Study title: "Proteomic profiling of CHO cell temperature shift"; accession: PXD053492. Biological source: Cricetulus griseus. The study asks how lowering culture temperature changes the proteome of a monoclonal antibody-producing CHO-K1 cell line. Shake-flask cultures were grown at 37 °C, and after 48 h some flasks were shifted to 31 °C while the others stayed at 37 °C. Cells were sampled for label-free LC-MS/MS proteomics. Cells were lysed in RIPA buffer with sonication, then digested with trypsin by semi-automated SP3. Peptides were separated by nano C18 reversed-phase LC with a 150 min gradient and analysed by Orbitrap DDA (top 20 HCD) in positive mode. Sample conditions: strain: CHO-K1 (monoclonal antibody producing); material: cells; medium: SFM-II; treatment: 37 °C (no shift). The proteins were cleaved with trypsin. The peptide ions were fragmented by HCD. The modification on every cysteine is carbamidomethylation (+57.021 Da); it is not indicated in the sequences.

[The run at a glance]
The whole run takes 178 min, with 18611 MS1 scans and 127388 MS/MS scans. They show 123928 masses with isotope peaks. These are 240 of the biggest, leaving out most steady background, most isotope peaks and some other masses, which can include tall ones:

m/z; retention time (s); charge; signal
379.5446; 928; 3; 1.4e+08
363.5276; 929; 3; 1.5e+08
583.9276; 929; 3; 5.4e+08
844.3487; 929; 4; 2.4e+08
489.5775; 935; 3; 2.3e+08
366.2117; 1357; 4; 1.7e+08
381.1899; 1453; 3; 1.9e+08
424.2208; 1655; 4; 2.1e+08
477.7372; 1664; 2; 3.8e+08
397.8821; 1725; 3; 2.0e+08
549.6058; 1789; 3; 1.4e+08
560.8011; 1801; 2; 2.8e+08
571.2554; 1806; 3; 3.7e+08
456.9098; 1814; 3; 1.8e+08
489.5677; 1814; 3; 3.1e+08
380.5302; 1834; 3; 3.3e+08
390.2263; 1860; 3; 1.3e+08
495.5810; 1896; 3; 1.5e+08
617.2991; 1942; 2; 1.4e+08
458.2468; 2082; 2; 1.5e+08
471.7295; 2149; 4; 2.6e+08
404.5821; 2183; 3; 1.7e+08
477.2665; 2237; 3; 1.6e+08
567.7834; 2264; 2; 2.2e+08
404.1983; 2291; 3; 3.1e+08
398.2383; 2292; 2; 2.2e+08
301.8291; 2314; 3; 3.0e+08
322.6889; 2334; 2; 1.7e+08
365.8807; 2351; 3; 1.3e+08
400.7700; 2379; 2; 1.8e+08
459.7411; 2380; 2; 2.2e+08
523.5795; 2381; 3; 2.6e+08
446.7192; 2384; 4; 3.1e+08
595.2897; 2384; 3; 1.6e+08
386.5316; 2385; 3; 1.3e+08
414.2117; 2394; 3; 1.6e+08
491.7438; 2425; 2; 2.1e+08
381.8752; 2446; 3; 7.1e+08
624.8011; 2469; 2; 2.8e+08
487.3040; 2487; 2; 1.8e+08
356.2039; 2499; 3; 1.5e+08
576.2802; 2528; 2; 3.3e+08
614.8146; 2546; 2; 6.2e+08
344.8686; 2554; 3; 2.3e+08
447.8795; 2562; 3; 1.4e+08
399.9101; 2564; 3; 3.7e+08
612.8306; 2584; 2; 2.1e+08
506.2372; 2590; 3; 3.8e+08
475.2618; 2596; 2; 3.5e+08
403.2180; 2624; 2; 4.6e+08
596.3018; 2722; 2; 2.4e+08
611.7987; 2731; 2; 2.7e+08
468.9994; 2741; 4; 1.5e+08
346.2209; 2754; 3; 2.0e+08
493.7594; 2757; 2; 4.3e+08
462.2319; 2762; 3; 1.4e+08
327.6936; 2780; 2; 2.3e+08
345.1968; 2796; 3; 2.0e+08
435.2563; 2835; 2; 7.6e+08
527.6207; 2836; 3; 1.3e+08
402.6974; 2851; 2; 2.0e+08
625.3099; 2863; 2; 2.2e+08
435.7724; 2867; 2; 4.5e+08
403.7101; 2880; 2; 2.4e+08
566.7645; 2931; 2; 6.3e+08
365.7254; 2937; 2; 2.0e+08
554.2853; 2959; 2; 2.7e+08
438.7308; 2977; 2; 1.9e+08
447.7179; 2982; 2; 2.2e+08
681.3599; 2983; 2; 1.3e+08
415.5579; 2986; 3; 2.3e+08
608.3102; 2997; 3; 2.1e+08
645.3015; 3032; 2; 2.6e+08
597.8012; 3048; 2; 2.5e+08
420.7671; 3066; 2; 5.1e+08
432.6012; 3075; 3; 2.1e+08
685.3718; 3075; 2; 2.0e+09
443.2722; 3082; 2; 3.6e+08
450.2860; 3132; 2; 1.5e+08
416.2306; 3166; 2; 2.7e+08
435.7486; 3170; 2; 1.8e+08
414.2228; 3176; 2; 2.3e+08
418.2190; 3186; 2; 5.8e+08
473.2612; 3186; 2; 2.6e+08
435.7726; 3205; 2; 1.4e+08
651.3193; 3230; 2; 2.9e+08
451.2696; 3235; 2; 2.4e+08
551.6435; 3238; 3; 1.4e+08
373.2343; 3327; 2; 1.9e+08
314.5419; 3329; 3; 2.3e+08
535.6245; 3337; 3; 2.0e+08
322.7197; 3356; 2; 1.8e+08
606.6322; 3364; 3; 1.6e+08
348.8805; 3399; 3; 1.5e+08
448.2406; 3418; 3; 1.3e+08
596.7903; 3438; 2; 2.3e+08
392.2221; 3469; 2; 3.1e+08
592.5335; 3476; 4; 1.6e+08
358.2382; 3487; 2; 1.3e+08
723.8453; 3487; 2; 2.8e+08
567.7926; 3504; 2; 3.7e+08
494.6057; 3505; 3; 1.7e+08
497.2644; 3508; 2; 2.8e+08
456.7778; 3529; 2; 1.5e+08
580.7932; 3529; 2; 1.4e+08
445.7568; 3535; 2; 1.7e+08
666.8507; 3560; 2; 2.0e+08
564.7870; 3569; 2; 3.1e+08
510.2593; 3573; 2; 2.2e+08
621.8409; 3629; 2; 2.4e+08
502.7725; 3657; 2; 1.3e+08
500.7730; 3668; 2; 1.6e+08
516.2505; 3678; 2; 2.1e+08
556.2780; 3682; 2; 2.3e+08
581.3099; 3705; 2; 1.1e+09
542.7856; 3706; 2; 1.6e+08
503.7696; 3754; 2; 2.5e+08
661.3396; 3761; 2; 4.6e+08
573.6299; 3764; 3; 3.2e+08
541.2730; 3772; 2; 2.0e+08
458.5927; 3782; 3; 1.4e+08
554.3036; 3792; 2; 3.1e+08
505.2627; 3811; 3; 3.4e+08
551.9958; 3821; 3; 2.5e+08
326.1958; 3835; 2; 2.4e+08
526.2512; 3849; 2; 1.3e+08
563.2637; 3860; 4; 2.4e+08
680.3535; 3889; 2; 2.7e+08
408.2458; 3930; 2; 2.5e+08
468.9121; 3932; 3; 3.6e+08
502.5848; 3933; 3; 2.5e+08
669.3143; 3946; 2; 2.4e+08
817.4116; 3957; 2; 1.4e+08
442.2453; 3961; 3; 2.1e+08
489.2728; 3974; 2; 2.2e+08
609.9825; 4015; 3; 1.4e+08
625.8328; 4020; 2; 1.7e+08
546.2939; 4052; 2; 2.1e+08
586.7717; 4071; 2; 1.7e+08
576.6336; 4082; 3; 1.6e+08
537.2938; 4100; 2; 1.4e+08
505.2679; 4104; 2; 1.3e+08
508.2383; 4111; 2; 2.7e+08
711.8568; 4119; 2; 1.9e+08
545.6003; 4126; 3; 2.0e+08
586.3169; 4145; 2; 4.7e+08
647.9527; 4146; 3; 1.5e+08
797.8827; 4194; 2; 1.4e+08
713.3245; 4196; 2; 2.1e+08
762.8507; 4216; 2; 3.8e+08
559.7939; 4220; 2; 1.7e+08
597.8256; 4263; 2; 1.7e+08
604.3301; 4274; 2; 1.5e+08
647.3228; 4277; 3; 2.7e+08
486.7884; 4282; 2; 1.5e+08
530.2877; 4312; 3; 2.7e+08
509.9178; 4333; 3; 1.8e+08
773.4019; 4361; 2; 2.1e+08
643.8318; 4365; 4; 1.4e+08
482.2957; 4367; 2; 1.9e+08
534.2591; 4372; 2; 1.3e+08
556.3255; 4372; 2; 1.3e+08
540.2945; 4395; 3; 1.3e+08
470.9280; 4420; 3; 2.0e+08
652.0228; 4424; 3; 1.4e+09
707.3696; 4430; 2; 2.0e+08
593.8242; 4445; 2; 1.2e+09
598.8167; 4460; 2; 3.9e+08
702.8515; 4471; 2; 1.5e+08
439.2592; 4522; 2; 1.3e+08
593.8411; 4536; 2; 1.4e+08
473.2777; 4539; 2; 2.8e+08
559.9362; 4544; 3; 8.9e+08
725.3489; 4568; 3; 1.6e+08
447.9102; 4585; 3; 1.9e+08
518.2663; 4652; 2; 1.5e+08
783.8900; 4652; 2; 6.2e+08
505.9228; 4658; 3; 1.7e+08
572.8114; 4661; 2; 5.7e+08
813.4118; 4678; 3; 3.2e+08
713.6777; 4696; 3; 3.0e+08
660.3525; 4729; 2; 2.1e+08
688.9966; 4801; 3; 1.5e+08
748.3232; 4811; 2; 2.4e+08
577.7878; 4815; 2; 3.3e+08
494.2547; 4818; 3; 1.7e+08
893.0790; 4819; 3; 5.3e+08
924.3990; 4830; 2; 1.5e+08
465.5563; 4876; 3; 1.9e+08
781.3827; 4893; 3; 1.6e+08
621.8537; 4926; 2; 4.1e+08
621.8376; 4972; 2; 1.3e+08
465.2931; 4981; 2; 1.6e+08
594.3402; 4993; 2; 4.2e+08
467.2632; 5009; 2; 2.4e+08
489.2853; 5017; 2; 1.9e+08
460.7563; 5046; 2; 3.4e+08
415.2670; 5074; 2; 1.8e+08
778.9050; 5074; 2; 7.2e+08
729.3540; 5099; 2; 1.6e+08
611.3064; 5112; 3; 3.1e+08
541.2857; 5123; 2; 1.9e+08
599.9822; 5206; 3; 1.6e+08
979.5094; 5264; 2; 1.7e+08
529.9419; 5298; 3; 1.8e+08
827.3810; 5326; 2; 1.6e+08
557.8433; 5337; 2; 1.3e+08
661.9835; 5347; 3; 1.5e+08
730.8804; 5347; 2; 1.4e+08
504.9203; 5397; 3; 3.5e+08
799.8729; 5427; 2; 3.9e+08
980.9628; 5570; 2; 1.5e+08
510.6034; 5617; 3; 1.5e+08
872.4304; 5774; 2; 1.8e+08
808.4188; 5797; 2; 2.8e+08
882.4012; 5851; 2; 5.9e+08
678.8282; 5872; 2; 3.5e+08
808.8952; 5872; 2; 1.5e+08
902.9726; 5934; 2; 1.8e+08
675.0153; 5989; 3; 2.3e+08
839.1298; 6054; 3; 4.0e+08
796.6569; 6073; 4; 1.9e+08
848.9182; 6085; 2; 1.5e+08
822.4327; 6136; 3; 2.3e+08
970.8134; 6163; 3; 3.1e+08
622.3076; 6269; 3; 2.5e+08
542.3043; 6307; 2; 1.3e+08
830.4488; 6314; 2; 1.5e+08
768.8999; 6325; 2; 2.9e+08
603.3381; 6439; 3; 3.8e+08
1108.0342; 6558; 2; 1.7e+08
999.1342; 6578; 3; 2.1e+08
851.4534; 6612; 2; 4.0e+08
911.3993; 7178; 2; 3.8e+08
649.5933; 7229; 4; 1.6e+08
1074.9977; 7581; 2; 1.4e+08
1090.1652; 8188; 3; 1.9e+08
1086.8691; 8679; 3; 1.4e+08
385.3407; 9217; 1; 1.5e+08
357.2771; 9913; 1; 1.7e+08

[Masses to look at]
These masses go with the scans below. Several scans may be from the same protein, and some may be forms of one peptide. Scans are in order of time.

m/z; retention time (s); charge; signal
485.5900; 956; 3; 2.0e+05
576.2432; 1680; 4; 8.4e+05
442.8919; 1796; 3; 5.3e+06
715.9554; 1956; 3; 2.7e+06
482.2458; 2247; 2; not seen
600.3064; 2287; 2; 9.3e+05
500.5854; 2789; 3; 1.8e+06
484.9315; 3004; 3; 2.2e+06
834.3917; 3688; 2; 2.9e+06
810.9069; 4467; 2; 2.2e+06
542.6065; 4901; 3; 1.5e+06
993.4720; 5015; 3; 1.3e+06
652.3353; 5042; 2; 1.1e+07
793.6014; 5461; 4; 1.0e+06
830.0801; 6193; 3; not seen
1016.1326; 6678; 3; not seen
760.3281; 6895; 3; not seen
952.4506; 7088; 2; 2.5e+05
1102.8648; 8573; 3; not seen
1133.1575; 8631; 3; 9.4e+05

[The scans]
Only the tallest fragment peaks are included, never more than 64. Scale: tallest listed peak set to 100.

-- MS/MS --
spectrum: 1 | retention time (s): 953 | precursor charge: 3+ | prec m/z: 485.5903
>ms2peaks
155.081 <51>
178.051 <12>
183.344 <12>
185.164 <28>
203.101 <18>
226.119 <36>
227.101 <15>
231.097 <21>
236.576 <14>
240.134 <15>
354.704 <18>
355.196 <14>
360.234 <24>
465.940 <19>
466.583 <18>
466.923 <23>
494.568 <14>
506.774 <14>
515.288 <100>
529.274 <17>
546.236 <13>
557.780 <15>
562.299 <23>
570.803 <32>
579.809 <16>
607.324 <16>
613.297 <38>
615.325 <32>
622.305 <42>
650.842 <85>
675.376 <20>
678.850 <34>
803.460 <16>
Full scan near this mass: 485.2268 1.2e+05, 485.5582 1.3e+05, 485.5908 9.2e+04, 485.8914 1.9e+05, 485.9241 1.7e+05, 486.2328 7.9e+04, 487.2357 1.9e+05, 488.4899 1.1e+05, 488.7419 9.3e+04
Assignments: y3 +GRK at 360.234, y5 +SD at 562.299, y6 +L at 675.376, y7 +K at 803.460, y9^2 +PE at 515.288, y10^2 +E at 579.809, y11^2 +A at 615.325, y12^2 +A at 650.842, y13^3 +P at 466.583, b2 +GP at 155.081, b3 +A at 226.119, y9-NH3^2 at 506.774, y10-H2O^2 at 570.803, EP internal at 227.101, PAA internal at 240.134, PEK internal at 355.196
Sequences that fit: {"GPAAEPEKLSDGRK": 0.99}
From: IKBKB interacting protein (Ikbip, G3I2N0)

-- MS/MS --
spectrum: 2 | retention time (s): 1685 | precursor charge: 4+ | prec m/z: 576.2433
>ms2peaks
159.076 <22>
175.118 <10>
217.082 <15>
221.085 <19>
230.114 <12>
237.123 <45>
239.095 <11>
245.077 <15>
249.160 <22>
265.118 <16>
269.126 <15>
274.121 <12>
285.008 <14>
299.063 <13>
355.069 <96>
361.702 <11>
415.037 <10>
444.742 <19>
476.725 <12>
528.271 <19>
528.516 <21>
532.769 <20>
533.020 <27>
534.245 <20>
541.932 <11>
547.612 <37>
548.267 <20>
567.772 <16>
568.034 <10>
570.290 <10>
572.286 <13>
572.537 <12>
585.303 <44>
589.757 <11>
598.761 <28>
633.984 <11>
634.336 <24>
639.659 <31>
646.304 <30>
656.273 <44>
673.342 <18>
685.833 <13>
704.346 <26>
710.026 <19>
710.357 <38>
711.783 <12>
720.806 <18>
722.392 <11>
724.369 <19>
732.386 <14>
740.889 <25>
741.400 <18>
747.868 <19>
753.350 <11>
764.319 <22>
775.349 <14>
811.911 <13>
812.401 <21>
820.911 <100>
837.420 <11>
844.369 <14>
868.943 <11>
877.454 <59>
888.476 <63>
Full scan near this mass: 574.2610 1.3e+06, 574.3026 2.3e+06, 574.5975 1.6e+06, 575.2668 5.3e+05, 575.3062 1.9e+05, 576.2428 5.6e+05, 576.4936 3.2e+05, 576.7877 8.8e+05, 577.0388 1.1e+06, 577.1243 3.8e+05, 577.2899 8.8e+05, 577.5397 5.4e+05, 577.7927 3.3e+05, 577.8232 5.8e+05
Assignments: y1 +R at 175.118, y5 at 722.392, y5^2 at 361.702, y6 +D at 837.420, y7^2 +D at 476.725, y8^2 +D at 534.245, y9^2 +E at 598.761, y10^2 +D at 656.273, y11^2 +E at 720.806, y12^2 +S at 764.319, b6 at 646.304, b7 +E at 775.349, y9-H2O^2 at 589.757, y11-H2O^2 at 711.783, b8-H2O at 844.369
Sequences that fit: {"KSLDSDESEDEDDDYQQKR": 0.99}
From: Heat-and acid-stable phosphoprotein (H671_4g11474, A0A061I927)

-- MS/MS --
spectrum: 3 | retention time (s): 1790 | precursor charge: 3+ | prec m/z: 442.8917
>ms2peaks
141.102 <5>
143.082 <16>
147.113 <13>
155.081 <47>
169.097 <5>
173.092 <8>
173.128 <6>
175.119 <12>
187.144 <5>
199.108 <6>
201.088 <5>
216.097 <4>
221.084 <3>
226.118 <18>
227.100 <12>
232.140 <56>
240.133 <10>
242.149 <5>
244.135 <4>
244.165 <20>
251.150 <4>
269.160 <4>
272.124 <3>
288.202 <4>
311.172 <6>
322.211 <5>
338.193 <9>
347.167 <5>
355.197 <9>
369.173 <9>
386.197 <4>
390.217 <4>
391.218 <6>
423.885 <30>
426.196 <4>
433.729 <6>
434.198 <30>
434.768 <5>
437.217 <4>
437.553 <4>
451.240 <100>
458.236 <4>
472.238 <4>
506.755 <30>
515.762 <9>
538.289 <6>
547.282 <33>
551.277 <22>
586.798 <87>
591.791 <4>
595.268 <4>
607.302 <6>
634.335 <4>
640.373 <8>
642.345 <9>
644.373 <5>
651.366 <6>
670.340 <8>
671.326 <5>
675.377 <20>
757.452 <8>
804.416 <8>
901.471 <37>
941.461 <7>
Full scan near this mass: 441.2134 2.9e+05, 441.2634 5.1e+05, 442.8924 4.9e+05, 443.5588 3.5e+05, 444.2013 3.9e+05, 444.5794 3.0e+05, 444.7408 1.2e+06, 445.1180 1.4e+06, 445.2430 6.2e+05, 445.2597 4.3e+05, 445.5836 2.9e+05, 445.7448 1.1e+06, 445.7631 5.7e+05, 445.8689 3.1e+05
Against scan 1, the neutral mass is about 128.10 Da lighter. Shared peaks include that scan's b2 and b3. Shifted by that mass, divided by the ion's charge: scan 1's y3 to 232.140 (y2 here), y5 to 434.198 (y4 here), y6 to 547.282 (y5 here), y7 to 675.377 (y6 here), y9^2 to 451.240 (y8^2 here).
Assignments: y1 +R at 175.119, y2 +G at 232.140, y3 +D at 347.167, y4 +S at 434.198, y5 +L at 547.282, y6 +K at 675.377, y6^2 at 338.193, y7 +E at 804.416, y8 +P at 901.471, y8^2 at 451.240, y9^2 +E at 515.762, y10^2 +A at 551.277, y11^2 +A at 586.798, y12^3 +P at 423.885, b2 +GP at 155.081, b3 +A at 226.118, b5 +AE at 426.196, y9-H2O^2 at 506.755, prec-NH3^3 at 437.217, PA-CO internal at 141.102, AA internal at 143.082, PA internal at 169.097, AE-CO internal at 173.092, EP-CO internal at 199.108, AE internal at 201.088, EP internal at 227.100, PAA internal at 240.133, AAE internal at 272.124, PEK internal at 355.197, PAAE internal at 369.173, PAAEPE internal at 595.268, PEKLSD internal at 670.340, prec-NH3^3 M+1 at 437.553
Sequences that fit: {"GPAAEPEKLSDGR": 0.99}
From: IKBKB interacting protein (Ikbip, G3I2N0)

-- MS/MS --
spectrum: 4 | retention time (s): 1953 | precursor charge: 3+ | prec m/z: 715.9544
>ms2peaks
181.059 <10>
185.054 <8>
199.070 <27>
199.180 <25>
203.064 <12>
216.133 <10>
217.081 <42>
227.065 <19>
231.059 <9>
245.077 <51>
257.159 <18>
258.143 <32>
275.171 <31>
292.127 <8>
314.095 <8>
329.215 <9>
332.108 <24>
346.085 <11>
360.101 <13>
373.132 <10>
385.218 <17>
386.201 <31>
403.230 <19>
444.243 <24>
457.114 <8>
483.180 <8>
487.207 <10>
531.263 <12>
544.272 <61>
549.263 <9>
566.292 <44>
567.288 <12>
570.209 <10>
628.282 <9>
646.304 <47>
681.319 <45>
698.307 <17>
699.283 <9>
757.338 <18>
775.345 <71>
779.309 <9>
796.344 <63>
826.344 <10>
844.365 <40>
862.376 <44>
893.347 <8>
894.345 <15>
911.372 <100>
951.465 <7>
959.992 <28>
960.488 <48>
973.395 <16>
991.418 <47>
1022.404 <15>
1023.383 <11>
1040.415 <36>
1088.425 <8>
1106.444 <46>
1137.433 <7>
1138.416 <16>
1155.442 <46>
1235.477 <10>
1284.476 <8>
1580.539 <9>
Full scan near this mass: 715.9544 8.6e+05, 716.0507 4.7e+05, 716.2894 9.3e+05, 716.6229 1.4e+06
Compared with scan 2, this peptide measures about 156.10 Da lighter. Shared peaks include scan 2's b6 and b7. Shifted by that mass: that scan's y5 to 566.292 (y4 here), y6 to 681.319 (y5 here).
Assignments: y2 +QK at 275.171, y3 +Q at 403.230, y4 +Y at 566.292, y5 +D at 681.319, y6 +D at 796.344, y7 +D at 911.372, y8 +E at 1040.415, y9 +D at 1155.442, y10 +E at 1284.476, b2 +KS at 216.133, b3 +L at 329.215, b4 +D at 444.243, b6 +SD at 646.304, b7 +E at 775.345, b8 +S at 862.376, b9 +E at 991.418, b10 +D at 1106.444, b11 +E at 1235.477, y2-H2O at 257.159, y2-NH3 at 258.143, y3-H2O at 385.218, y3-NH3 at 386.201, y4-NH3 at 549.263, y7-NH3 at 894.345, y8-H2O at 1022.404, y8-NH3 at 1023.383, y9-H2O at 1137.433, y9-NH3 at 1138.416, b7-H2O at 757.338, b8-H2O at 844.365, b9-H2O^2 at 487.207, b10-H2O at 1088.425, DS-H2O internal at 185.054, ES-H2O internal at 199.070, DS internal at 203.064, ES internal at 217.081, DE-H2O internal at 227.065, DD internal at 231.059, DE internal at 245.077, YQ internal at 292.127, SDE-H2O internal at 314.095, SDE internal at 332.108, DDD internal at 346.085, DED internal at 360.101
Sequences that fit: {"KSLDSDESEDEDDDYQQK": 0.99}
From: Heat-and acid-stable phosphoprotein (H671_4g11474, A0A061I927)

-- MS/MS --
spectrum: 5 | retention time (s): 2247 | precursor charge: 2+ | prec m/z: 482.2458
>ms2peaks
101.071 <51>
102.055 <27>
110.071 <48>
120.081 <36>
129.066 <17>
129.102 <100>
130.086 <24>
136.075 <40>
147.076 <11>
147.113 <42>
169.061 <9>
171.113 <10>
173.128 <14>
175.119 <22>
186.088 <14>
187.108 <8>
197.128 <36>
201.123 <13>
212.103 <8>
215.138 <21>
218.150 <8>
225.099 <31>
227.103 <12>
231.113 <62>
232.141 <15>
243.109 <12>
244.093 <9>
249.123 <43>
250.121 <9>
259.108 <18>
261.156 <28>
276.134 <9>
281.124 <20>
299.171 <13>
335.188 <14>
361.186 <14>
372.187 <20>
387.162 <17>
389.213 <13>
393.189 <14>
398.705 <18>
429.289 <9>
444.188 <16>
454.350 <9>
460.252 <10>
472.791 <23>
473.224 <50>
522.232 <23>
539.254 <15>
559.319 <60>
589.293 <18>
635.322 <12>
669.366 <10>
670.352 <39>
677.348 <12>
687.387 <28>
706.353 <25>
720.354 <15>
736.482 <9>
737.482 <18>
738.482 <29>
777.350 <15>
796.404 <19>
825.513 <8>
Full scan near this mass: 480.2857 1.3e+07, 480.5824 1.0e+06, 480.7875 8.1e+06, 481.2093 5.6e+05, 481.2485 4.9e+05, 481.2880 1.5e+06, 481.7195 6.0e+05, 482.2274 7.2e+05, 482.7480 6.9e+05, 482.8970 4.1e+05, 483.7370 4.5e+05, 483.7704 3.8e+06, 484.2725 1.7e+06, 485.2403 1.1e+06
Assignments: y1 +K at 147.113, y2 +N at 261.156, y3 +Q at 389.213, y5 +GL at 559.319, y1-H2O at 129.102, y1-NH3 at 130.086, y3-NH3 at 372.187, y6-NH3 at 670.352, b2-H2O at 259.108, b3-H2O at 387.162, b4-H2O at 444.188, a1 at 102.055, a2 at 249.123, QGL internal at 299.171, Imm-Q at 101.071, Imm-F at 120.081
Sequences that fit: {"EFQGLQNK": 0.99}
From: IKBKB interacting protein (Ikbip, G3I2N0)

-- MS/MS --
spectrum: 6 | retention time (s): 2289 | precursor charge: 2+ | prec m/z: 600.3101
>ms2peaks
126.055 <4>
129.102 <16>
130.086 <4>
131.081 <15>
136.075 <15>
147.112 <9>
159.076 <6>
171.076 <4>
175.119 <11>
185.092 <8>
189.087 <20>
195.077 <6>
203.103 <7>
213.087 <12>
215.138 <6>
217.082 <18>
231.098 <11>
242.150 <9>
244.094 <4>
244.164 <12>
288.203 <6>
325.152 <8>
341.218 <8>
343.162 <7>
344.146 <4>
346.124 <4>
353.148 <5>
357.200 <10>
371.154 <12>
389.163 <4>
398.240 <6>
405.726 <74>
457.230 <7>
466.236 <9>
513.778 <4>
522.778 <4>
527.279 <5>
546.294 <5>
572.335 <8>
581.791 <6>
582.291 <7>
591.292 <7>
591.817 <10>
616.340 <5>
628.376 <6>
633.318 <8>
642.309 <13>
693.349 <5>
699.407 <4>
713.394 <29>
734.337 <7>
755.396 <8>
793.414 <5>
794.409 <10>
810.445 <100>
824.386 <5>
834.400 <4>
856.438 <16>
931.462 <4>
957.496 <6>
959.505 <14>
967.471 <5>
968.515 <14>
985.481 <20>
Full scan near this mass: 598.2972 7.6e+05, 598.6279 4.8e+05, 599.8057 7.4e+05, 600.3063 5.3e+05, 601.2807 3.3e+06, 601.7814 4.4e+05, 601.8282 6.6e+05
Assignments: y1 +R at 175.119, y2 +L at 288.203, y5 +AEQ at 616.340, y6 +P at 713.394, y6^2 at 357.200, y7 +P at 810.445, y7^2 at 405.726, y9 +GT at 968.515, b2 +ET at 231.098, b4 +GT at 389.163, y7-NH3 at 793.414, b2-H2O at 213.087, b4-H2O at 371.154, a2 at 203.103, prec-NH3^2 at 591.292, TG-CO internal at 131.081, TG internal at 159.076, QL internal at 242.150
Sequences that fit: {"ETGTPPAEQLR at M+1": 0.99}
From: Kanadaptin (Slc4a1ap, G3GW95)

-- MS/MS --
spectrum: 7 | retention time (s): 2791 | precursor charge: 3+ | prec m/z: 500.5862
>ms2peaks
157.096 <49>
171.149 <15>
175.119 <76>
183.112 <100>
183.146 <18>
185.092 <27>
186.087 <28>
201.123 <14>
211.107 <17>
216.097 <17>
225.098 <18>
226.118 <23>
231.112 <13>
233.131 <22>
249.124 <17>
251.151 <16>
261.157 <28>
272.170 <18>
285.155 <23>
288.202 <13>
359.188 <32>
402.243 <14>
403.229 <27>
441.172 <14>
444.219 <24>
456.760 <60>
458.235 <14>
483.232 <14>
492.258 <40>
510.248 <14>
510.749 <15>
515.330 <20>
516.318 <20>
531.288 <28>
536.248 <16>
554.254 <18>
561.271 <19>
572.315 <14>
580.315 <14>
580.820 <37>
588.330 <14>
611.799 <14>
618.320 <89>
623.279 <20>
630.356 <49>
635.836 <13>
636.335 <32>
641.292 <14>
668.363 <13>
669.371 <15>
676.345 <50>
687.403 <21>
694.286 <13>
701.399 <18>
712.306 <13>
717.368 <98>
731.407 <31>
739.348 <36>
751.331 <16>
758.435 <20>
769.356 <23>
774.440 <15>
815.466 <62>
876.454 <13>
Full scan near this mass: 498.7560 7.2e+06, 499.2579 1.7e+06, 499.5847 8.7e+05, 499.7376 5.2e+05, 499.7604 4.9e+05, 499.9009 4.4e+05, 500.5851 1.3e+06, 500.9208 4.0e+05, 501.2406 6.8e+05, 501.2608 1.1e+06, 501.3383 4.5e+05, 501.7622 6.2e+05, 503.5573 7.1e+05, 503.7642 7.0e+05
Assignments: y1 +R at 175.119, y3 +VE at 403.229, y4 +Q at 531.288, y5 +S at 618.320, y6 +L at 731.407, b2 +SH at 225.098, b4 +ES at 441.172, b5 +L at 554.254, b6 +S at 641.292, b7 +Q at 769.356, b5-H2O at 536.248, b6-H2O at 623.279, b7-H2O at 751.331
Sequences that fit: {"SHESLSQLSQVER": 0.99}
From: Kanadaptin (Slc4a1ap, G3GW95)

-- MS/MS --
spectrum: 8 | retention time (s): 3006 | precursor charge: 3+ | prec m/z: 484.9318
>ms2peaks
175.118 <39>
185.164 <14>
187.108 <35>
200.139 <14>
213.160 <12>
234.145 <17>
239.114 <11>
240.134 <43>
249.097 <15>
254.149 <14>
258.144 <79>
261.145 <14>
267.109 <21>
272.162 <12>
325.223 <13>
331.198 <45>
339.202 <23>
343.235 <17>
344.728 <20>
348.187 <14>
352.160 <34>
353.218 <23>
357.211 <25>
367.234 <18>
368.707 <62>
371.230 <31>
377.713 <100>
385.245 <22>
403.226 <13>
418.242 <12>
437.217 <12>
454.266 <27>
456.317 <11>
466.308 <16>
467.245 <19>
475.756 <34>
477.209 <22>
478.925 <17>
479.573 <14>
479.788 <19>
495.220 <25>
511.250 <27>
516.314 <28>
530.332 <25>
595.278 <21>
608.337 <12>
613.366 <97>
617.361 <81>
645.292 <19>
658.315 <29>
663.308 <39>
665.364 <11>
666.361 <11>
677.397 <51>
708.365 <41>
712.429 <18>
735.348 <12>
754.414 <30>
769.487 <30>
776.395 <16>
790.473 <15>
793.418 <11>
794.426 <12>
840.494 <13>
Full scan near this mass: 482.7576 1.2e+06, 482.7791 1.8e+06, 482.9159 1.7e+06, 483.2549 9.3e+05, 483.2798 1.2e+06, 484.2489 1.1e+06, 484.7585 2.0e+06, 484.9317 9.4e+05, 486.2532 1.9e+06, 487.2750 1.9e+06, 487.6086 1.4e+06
Assignments: y2 +SK at 234.145, y3 +P at 331.198, y5 +AK at 530.332, y6 +F at 677.397, y6^2 at 339.202, y7 +L at 790.473, y9^2 +PA at 479.788, b2 +EH at 267.109, b4 +ID at 495.220, b6 +PA at 663.308, b7 +L at 776.395, b2-H2O at 249.097, b4-H2O at 477.209, b6-H2O at 645.292, a2 at 239.114, prec-H2O^3 at 478.925
Sequences that fit: {"EHIDPALFAKPSK": 0.99}
From: Replication stress response regulator SDE2 (Sde2, A0A9J7G2N1)
Another precursor seems to contribute: KLDPPGGQFYNSK, 3+, precursor 484.25. Ions: y3 at 348.187, b3 at 357.211, b4 at 454.266, y4 at 511.250, b6 at 608.337, y5 at 658.315, b7 at 665.364, b8 at 793.418

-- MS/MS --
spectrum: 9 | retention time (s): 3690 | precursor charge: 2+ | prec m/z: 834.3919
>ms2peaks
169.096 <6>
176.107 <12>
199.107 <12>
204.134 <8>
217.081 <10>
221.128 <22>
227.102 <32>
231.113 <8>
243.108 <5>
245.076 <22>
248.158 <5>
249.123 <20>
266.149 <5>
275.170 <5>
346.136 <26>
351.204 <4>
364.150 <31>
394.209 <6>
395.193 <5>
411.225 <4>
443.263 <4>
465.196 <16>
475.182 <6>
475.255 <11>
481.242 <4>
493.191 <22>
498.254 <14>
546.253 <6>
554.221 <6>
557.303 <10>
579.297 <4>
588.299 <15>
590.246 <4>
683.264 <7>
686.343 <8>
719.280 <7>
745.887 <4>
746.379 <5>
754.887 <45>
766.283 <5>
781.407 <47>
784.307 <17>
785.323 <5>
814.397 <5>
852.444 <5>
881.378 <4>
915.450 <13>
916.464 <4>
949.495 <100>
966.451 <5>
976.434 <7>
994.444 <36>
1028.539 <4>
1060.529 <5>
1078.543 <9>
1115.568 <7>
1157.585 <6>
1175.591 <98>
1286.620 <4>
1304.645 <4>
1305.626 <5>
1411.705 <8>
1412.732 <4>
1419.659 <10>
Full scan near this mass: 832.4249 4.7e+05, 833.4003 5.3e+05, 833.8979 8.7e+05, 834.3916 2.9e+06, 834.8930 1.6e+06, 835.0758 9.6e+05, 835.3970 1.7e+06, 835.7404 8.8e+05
Assignments: y2 +TK at 248.158, y3 +Y at 411.225, y4 +S at 498.254, y7 +PSV at 781.407, y8 +A at 852.444, y9 +P at 949.495, y9^2 at 475.255, y10 +E at 1078.543, y11 +P at 1175.591, y11^2 at 588.299, y12 +E at 1304.645, y13 +D at 1419.659, b2 +FT at 249.123, b3 +D at 364.150, b4 +E at 493.191, b5 +P at 590.246, b6 +E at 719.280, y10-H2O at 1060.529, y11-H2O at 1157.585, y11-H2O^2 at 579.297, y12-H2O at 1286.620, b2-H2O at 231.113, b3-H2O at 346.136, b4-H2O at 475.182, a2 at 221.128, a4 at 465.196, PA internal at 169.096, EP-CO internal at 199.107, TD internal at 217.081, EP internal at 227.102, DE internal at 245.076, PAP internal at 266.149, PEPA internal at 395.193
Sequences that fit: {"FTDEPEPAPSVSYTK": 0.99}
From: Nucleolar protein 56 (Nop56, G3H451)
Another precursor seems to contribute: TEGHEETPLPPAQSLTQEGGPAAGK, 3+, precursor 834.74. Ions: y2 at 204.134, y3 at 275.170, y5 at 443.263, b5 at 554.221, y7 at 557.303, b6 at 683.264, y8 at 686.343, b7 at 784.307, y9 at 814.397, y10 at 915.450, b9 at 994.444, y11 at 1028.539, y12 at 1115.568, y15 at 1411.705

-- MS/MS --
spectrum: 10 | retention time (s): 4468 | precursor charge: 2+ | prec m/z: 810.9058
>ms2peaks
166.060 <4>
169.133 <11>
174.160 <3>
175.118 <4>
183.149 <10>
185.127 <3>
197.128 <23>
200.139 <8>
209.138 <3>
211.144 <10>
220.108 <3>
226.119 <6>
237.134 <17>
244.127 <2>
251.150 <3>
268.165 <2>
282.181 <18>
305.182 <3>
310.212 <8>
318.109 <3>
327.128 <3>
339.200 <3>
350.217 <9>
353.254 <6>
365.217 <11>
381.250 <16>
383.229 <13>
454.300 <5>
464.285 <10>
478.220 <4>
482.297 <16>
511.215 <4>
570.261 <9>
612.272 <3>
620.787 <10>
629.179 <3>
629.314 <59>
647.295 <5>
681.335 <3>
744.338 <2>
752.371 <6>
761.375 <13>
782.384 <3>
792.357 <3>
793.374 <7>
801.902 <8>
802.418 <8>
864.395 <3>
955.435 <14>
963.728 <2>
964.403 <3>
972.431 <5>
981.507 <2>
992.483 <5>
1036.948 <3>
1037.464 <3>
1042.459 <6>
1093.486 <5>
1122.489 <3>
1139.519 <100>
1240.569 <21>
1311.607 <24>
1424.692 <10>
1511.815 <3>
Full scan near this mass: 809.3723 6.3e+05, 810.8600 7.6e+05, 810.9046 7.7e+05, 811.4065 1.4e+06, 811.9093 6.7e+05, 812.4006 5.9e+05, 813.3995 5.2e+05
Assignments: y1 +R at 175.118, y5 at 629.314, y6 +D at 744.338, y8 +PN at 955.435, y8^2 at 478.220, y9 +S at 1042.459, y10 +P at 1139.519, y10^2 at 570.261, y11 +T at 1240.569, y11^2 at 620.787, y12 +A at 1311.607, y13 +I at 1424.692, y14^2 +P at 761.375, b2 +VP at 197.128, b3 +I at 310.212, b4 +A at 381.250, b5 +T at 482.297, y10-NH3 at 1122.489, y11-NH3^2 at 612.272, y12-H2O^2 at 647.295, y14-H2O^2 at 752.371, b5-H2O at 464.285, a2 at 169.133, a4 at 353.254, a5 at 454.300, prec-H2O^2 at 801.902, PI-CO internal at 183.149, IA internal at 185.127, PI internal at 211.144, PIA internal at 282.181, PND internal at 327.128, PIAT internal at 383.229, PSPND internal at 511.215
Sequences that fit: {"VPIATPSPNDPWNGR": 0.99}
From: E3 ubiquitin-protein ligase CBL (Cbl, A0A8C2QLG7)

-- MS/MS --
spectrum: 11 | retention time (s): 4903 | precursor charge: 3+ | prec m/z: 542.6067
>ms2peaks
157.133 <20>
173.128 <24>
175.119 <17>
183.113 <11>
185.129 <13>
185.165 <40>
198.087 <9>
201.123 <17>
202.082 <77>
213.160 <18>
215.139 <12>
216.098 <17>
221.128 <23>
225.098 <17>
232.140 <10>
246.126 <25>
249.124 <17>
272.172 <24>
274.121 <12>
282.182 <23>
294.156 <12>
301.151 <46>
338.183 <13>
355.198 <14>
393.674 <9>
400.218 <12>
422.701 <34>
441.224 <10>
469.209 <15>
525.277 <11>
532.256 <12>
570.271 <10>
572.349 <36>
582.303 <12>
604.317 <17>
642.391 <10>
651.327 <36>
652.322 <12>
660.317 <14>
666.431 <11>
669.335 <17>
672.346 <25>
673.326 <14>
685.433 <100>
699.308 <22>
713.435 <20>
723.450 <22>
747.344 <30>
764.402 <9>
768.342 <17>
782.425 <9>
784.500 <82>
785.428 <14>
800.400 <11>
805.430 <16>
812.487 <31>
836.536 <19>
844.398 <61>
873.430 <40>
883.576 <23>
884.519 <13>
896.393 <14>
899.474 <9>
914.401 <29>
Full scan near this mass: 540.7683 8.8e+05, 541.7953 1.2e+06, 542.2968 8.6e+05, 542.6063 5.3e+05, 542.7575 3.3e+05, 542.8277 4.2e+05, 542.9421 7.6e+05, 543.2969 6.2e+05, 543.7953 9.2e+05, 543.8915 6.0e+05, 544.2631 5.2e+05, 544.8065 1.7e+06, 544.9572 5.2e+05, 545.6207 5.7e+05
Assignments: y1 +R at 175.119, y2 +P at 272.172, y4 +ME at 532.256, y5 +Q at 660.317, y6 +S at 747.344, y7 +P at 844.398, y7^2 at 422.701, b2 +HS at 225.098, b3 +L at 338.183, b5 +PF at 582.303, b6 +S at 669.335, b7 +L at 782.425, b6-H2O at 651.327, b7-H2O at 764.402
Sequences that fit: {"HSLPFSLPSQMEPR": 0.99}
From: E3 ubiquitin-protein ligase CBL (Cbl, A0A8C2QLG7)

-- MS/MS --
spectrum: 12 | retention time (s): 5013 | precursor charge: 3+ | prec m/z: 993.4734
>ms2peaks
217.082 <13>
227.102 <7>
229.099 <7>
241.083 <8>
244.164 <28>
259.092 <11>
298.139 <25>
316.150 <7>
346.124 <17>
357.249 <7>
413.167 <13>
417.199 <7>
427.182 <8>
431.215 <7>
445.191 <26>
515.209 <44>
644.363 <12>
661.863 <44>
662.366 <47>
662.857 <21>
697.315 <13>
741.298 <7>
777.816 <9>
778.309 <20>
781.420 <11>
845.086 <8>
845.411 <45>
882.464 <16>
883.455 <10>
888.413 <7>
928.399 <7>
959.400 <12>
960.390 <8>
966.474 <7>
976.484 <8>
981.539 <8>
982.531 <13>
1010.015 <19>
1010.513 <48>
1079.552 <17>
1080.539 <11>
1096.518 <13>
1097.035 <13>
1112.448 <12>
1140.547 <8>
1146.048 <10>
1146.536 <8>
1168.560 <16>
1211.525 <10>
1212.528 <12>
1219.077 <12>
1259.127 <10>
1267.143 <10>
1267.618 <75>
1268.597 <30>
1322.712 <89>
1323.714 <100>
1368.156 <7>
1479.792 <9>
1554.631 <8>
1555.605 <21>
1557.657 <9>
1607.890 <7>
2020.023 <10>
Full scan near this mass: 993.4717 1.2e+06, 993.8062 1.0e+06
Assignments: y2 +PK at 244.164, y3 +L at 357.249, y6 +GTE at 644.363, y7 +H at 781.420, y8 +T at 882.464, y9 +V at 981.539, y12 +PML at 1322.712, y12^2 at 661.863, y19 at 2020.023, y19^2 at 1010.513, y21^2 +GD at 1096.518, y23^2 +GS at 1168.560, y24^2 +T at 1219.077, y25^2 +P at 1267.618, b3 +VSE at 316.150, b4 +E at 445.191, b10 at 959.400, b3-H2O at 298.139, b4-H2O at 427.182, a4 at 417.199, SE internal at 217.082, EP internal at 227.102, PM internal at 229.099, EE-H2O internal at 241.083, EE internal at 259.092, SEE internal at 346.124, DPEA internal at 413.167, PTGSGD internal at 515.209, y12^2 M+1 at 662.366, y12 M+1 at 1323.714
Sequences that fit: {"VSEEPTGSGDPEADQ(+0.98)GVPMLVTHGTELPK": 0.55}
From: R3H and coiled-coil domain-containing protein 1 (R3hcc1, A0A9J7KEL6), if the peptide is right

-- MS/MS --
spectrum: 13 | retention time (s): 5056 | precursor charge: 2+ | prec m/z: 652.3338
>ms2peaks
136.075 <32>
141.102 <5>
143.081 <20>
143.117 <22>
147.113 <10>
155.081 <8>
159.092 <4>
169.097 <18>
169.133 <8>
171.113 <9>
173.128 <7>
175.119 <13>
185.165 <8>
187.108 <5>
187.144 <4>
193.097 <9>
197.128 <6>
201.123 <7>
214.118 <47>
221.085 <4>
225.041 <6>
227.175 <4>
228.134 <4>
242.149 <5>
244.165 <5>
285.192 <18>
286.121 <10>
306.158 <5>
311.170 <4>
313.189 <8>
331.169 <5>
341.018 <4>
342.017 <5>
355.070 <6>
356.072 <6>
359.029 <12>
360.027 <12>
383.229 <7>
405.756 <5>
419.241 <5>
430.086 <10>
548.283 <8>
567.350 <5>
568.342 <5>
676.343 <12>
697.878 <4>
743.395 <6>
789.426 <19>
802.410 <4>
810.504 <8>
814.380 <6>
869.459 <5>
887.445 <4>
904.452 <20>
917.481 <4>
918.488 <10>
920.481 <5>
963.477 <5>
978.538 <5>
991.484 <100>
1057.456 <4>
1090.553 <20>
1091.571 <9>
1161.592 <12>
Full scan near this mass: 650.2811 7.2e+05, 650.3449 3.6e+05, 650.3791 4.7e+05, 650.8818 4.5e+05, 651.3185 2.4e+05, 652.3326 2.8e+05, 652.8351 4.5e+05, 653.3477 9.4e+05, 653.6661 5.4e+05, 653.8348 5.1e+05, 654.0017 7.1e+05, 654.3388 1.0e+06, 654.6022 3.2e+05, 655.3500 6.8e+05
Assignments: y1 +R at 175.119, y2 +M at 306.158, y3 +L at 419.241, y4 +E at 548.283, y5 +Q at 676.343, y6 +I at 789.426, y7 +D at 904.452, y8 +S at 991.484, y9 +V at 1090.553, y10 +A at 1161.592, b2 +AA at 143.081, b3 +A at 214.118, b4 +V at 313.189, a4 at 285.192, AV-CO internal at 143.117, VS-H2O internal at 169.097, AV internal at 171.113, VS internal at 187.108, IQ internal at 242.149
Sequences that fit: {"AAAVSDIQELMR": 0.99}
From: 26S proteasome non-ATPase regulatory subunit 9 (Psmd9, G3H256)

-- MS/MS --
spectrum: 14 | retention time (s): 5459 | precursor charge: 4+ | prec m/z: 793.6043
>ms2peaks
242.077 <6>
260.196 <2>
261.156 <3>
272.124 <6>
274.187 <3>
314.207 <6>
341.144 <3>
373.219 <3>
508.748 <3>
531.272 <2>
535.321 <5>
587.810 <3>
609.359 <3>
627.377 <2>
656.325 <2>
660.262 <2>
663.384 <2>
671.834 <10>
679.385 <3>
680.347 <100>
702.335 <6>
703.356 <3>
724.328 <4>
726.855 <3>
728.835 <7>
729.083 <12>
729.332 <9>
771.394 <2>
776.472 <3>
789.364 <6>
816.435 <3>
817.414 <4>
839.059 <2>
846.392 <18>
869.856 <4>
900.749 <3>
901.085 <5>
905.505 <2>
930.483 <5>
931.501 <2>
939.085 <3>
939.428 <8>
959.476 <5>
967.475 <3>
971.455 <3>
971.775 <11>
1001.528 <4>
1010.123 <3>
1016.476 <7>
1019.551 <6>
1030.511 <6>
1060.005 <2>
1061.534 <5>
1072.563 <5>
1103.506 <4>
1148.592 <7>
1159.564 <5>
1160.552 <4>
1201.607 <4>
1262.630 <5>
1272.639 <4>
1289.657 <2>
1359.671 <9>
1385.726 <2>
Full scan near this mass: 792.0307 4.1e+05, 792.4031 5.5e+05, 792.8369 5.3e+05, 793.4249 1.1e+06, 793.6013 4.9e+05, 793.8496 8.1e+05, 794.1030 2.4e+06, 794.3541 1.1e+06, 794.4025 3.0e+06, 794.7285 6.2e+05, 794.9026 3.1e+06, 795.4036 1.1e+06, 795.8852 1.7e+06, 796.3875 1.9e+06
Assignments: y2 +NK at 261.156, y6 at 679.385, y7 +H at 816.435, y10 +GST at 1061.534, y10^2 at 531.272, y11^2 +L at 587.810, y12 +D at 1289.657, y13^2 +Y at 726.855, y25^3 at 900.749, y26^3 +D at 939.085, y27^3 +P at 971.455, y27^4 at 728.835, y12-NH3 at 1272.639, b3-H2O at 242.077, y27^4 M+1 at 729.083, y27^4 M+2 at 729.332, y25^3 M+1 at 901.085
Sequences that fit: {"GSDPDGESDGHGQGFYLYDLGSTHGTFLNK": 0.90}
From: Kanadaptin (Slc4a1ap, G3GW95)
Another precursor seems to contribute: DIPNENELQFQIK, 2+, precursor 794.40. Ions: y2 at 260.196, y4 at 535.321, y5 at 663.384, y7 at 905.505, y8 at 1019.551, y9 at 1148.592, y10 at 1262.630

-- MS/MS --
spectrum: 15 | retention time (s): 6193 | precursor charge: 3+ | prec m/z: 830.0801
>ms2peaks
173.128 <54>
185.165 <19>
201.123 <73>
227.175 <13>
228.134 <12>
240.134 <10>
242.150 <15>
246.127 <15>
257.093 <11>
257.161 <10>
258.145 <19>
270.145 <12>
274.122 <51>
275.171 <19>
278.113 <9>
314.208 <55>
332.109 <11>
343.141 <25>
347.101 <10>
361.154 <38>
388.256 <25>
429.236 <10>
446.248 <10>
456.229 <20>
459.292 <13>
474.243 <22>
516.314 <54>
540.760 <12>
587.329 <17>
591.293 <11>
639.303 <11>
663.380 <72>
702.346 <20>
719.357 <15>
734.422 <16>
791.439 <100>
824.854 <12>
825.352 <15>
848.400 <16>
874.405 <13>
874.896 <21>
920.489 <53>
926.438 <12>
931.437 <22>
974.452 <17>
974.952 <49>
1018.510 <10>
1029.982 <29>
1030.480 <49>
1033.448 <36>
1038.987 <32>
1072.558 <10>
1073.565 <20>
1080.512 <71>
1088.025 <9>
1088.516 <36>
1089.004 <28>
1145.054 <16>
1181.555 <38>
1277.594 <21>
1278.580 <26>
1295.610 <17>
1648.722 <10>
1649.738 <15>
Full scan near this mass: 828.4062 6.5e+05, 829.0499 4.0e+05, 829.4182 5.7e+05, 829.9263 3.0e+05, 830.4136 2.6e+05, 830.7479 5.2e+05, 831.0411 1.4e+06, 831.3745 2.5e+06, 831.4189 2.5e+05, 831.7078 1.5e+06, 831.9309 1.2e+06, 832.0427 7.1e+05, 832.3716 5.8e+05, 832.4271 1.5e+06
Assignments: y6 at 719.357, y7 +E at 848.400, y8^2 +V at 474.243, y9 +A at 1018.510, y14 at 1648.722, y14^2 at 824.854, y15^2 +V at 874.405, y17^2 +SL at 974.452, y19^2 +VQ at 1088.025, b2 +SL at 201.123, b3 +L at 314.208, y2-H2O at 258.145, y18-NH3^2 at 1029.982, a2 at 173.128, y14^2 M+1 at 825.352, y18-NH3^2 M+1 at 1030.480, y14 M+1 at 1649.738
Sequences that fit: {"SLLVQSLVDQEEEAVEGEEKEK": 0.90}
From: R3H and coiled-coil domain-containing protein 1 (R3hcc1, A0A9J7KEL6)

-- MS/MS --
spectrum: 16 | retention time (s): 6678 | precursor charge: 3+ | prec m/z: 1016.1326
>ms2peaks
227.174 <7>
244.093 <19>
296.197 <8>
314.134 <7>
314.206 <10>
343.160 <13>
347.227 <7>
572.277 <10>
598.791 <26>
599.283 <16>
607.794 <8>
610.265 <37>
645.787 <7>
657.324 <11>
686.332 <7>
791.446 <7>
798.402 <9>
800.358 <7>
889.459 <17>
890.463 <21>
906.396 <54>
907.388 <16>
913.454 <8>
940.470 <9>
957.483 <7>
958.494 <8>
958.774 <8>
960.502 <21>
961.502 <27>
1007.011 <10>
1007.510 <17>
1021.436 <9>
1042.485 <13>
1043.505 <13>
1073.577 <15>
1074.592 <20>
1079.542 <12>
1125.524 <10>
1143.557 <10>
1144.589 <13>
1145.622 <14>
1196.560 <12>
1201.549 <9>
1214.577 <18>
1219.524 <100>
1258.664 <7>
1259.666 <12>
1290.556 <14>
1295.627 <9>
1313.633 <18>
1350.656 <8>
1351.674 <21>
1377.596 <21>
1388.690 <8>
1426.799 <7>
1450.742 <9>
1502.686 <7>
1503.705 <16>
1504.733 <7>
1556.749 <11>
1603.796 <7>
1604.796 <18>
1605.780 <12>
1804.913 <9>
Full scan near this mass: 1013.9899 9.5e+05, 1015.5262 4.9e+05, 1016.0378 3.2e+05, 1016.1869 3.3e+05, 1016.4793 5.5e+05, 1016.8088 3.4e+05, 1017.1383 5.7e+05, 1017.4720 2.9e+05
Assignments: y8 at 906.396, y9 +D at 1021.436, y11 +PT at 1219.524, y11^2 at 610.265, y12 +A at 1290.556, y12^2 at 645.787, y13 +S at 1377.596, b7 at 800.358, b8 +L at 913.454, b9 +E at 1042.485, b10 +T at 1143.557, b11 +A at 1214.577, b12 +V at 1313.633, b14 +QD at 1556.749, b10-H2O at 1125.524, b11-H2O at 1196.560, b12-H2O at 1295.627, PTD internal at 314.134, VQD internal at 343.160
Sequences that fit: {"LPETETELETAVQDLSAPTDPECSQGTK": 0.90}
From: Kanadaptin (Slc4a1ap, G3GW95)

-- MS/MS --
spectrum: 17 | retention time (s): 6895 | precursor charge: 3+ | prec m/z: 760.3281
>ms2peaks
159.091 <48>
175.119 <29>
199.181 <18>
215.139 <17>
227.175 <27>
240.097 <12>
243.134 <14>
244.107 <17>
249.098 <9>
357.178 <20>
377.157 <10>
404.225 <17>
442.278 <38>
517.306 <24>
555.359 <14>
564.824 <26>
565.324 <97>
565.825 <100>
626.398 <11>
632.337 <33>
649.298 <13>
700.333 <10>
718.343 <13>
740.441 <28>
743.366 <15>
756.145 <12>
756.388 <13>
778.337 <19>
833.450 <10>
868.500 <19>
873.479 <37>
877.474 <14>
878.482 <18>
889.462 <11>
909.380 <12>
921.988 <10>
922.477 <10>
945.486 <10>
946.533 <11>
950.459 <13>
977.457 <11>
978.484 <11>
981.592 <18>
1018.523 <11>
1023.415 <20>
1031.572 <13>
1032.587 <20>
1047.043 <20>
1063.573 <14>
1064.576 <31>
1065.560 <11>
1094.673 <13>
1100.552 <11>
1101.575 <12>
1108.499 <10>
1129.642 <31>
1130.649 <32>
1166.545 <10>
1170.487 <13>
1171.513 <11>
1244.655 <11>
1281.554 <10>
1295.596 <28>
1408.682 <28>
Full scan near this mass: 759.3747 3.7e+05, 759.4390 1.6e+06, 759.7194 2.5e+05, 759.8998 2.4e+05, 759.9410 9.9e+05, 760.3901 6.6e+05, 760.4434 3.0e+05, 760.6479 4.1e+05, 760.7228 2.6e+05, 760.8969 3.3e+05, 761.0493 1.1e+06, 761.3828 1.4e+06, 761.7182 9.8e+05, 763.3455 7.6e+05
Assignments: y1 +R at 175.119, y5 at 649.298, y6 +E at 778.337, y7 +M at 909.380, y8 +N at 1023.415, y9 +F at 1170.487, b6 at 718.343, b8 +MQ at 977.457, b9 +M at 1108.499, b6-H2O at 700.333
Sequences that fit: {"KMEDLTMQMFNMEDDMLR at M+1": 0.90}
From: IKBKB interacting protein (Ikbip, G3I2N0)

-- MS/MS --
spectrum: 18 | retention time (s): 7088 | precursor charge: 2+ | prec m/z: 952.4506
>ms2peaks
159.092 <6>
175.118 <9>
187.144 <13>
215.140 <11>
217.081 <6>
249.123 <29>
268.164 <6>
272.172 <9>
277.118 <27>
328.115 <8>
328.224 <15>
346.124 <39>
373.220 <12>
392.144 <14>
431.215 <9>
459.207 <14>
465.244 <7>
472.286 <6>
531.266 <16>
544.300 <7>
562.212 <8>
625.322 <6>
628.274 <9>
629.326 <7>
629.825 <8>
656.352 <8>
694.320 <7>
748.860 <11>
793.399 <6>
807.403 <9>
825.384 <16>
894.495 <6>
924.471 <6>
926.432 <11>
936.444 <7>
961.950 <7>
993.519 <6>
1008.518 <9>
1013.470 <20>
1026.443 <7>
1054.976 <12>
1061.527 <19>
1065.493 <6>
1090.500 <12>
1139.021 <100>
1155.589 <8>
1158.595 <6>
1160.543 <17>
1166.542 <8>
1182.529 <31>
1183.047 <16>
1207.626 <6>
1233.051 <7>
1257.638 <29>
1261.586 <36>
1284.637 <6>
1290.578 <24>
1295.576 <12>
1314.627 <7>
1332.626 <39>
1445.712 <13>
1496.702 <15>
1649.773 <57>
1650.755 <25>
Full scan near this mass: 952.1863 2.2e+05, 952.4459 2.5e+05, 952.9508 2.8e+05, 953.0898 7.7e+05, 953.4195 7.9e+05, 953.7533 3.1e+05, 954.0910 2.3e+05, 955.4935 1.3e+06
Assignments: y4 at 465.244, y8 at 926.432, y9 +S at 1013.470, y10 +F at 1160.543, y11 +T at 1261.586, y12 +A at 1332.626, y13 +L at 1445.712, b3 +TED at 346.124, b4 +L at 459.207, y12-H2O at 1314.627, b3-H2O at 328.115, b6-H2O at 625.322, a4 at 431.215
Sequences that fit: {"TEDLLATFSGFQENGFK": 0.99}
From: R3H and coiled-coil domain-containing protein 1 (R3hcc1, A0A9J7KEL6)

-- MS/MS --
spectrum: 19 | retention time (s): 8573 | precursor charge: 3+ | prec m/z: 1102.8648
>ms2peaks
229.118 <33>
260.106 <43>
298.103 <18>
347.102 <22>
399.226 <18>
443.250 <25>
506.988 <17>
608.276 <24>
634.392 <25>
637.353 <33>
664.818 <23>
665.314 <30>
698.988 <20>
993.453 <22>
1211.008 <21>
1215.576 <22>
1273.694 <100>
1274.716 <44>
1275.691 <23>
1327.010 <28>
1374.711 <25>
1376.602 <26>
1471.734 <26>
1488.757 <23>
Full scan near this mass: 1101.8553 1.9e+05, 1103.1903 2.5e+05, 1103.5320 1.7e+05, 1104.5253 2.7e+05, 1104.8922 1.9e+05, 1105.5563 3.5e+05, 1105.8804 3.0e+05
Assignments: y5 at 634.392, y10 at 1273.694, y10^2 at 637.353, b2 +VC at 260.106, CAD internal at 347.102
Sequences that fit: {"VCADPTETVNQIMMVENTPENWLNFLLK": 0.60}
From: Dual specificity protein kinase TTK (Ttk, A0A9J7FS53), if the peptide is right

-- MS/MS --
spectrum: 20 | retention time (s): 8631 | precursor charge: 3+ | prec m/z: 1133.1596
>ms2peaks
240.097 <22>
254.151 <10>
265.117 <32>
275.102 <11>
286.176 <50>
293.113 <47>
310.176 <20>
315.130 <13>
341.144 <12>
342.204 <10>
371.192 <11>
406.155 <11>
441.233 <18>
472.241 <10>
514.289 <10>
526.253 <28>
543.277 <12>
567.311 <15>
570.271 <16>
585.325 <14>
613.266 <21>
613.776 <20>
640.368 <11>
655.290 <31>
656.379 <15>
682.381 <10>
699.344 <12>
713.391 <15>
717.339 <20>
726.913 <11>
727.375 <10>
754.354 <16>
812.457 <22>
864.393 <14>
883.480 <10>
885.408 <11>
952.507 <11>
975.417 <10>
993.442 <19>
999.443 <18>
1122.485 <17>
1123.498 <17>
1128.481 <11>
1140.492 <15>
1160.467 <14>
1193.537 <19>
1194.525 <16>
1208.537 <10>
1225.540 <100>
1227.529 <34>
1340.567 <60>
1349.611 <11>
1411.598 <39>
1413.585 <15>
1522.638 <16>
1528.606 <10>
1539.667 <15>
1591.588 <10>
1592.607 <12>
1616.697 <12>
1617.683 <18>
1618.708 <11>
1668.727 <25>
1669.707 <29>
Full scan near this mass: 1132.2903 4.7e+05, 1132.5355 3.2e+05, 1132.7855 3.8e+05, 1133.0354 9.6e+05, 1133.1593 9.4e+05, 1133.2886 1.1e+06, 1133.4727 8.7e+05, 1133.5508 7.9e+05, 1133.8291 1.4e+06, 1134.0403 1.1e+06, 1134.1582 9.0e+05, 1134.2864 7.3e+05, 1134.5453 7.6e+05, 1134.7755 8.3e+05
Assignments: y2 +YK at 310.176, y4 +SE at 526.253, y5 +E at 655.290, y6 +V at 754.354, y7 +M at 885.408, y8 +N at 999.443, y9 +E at 1128.481, y10 +P at 1225.540, y10^2 at 613.266, y11 +D at 1340.567, y12 +A at 1411.598, y13 +Q at 1539.667, y14 +E at 1668.727, b2 +EY at 293.113, b7 at 864.393, b8 +E at 993.442, b9 +F at 1140.492, b13 at 1616.697, y10-NH3 at 1208.537, y13-NH3 at 1522.638, y20-NH3^2 at 1194.525, b2-H2O at 275.102, b6-H2O at 717.339, b8-H2O at 975.417, b9-H2O at 1122.485, a2 at 265.117, QAD internal at 315.130, PEN internal at 341.144, IEQ internal at 371.192, PTLE internal at 441.233, b9-H2O M+1 at 1123.498
Sequences that fit: {"EYMPTLEEFFEEAIEQADPENMVESEYK": 0.99}
From: THO complex subunit 1 (Thoc1, A0A8C2MAW4)

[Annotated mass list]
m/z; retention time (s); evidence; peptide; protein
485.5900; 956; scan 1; GPAAEPEKLSDGRK; Ikbip
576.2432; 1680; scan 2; KSLDSDESEDEDDDYQQKR; Heat-and acid-stable phosphoprotein (A0A061I927)
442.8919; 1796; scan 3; GPAAEPEKLSDGR; Ikbip
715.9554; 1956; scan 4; KSLDSDESEDEDDDYQQK; Heat-and acid-stable phosphoprotein (A0A061I927)
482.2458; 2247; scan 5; EFQGLQNK; Ikbip
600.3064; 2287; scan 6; ETGTPPAEQLR at M+1; Slc4a1ap
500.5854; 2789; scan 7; SHESLSQLSQVER; Slc4a1ap
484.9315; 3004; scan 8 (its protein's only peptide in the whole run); EHIDPALFAKPSK; Sde2 (rests on one peptide)
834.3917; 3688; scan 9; FTDEPEPAPSVSYTK; Nop56
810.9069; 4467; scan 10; VPIATPSPNDPWNGR; Cbl
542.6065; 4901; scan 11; HSLPFSLPSQMEPR; Cbl
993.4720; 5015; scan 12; VSEEPTGSGDPEADQ(+0.98)GVPMLVTHGTELPK (uncertain); R3hcc1, if the peptide is right
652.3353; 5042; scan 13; AAAVSDIQELMR; Psmd9
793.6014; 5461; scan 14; GSDPDGESDGHGQGFYLYDLGSTHGTFLNK; Slc4a1ap
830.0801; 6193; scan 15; SLLVQSLVDQEEEAVEGEEKEK; R3hcc1
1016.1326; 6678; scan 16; LPETETELETAVQDLSAPTDPECSQGTK; Slc4a1ap
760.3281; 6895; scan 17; KMEDLTMQMFNMEDDMLR at M+1; Ikbip
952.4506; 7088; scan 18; TEDLLATFSGFQENGFK; R3hcc1
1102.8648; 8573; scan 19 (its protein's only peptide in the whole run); VCADPTETVNQIMMVENTPENWLNFLLK (uncertain); Ttk, if the peptide is right (rests on one peptide)
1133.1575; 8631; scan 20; EYMPTLEEFFEEAIEQADPENMVESEYK; Thoc1

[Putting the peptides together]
- Scans 1, 3, 5 and 17: 4 peptides of IKBKB interacting protein (Ikbip, G3I2N0). These scans cover residues 14-27, 82-89 and 293-310 of its 373 residues.
- Scans 2 and 4: 2 peptides of Heat-and acid-stable phosphoprotein (H671_4g11474, A0A061I927). These scans cover residues 76-94 of its 201 residues.
- Scans 6, 7, 14 and 16: 4 peptides of Kanadaptin (Slc4a1ap, G3GW95). These scans cover residues 73-83, 163-192 and 621-661 of its 742 residues.
- Scans 10 and 11: 2 peptides of E3 ubiquitin-protein ligase CBL (Cbl, A0A8C2QLG7). These scans cover residues 596-610 and 616-629 of its 913 residues.
- Scans 15 and 18: 2 peptides of R3H and coiled-coil domain-containing protein 1 (R3hcc1, A0A9J7KEL6). These scans cover residues 340-361 and 494-510 of its 604 residues. Scan 12 may belong here too.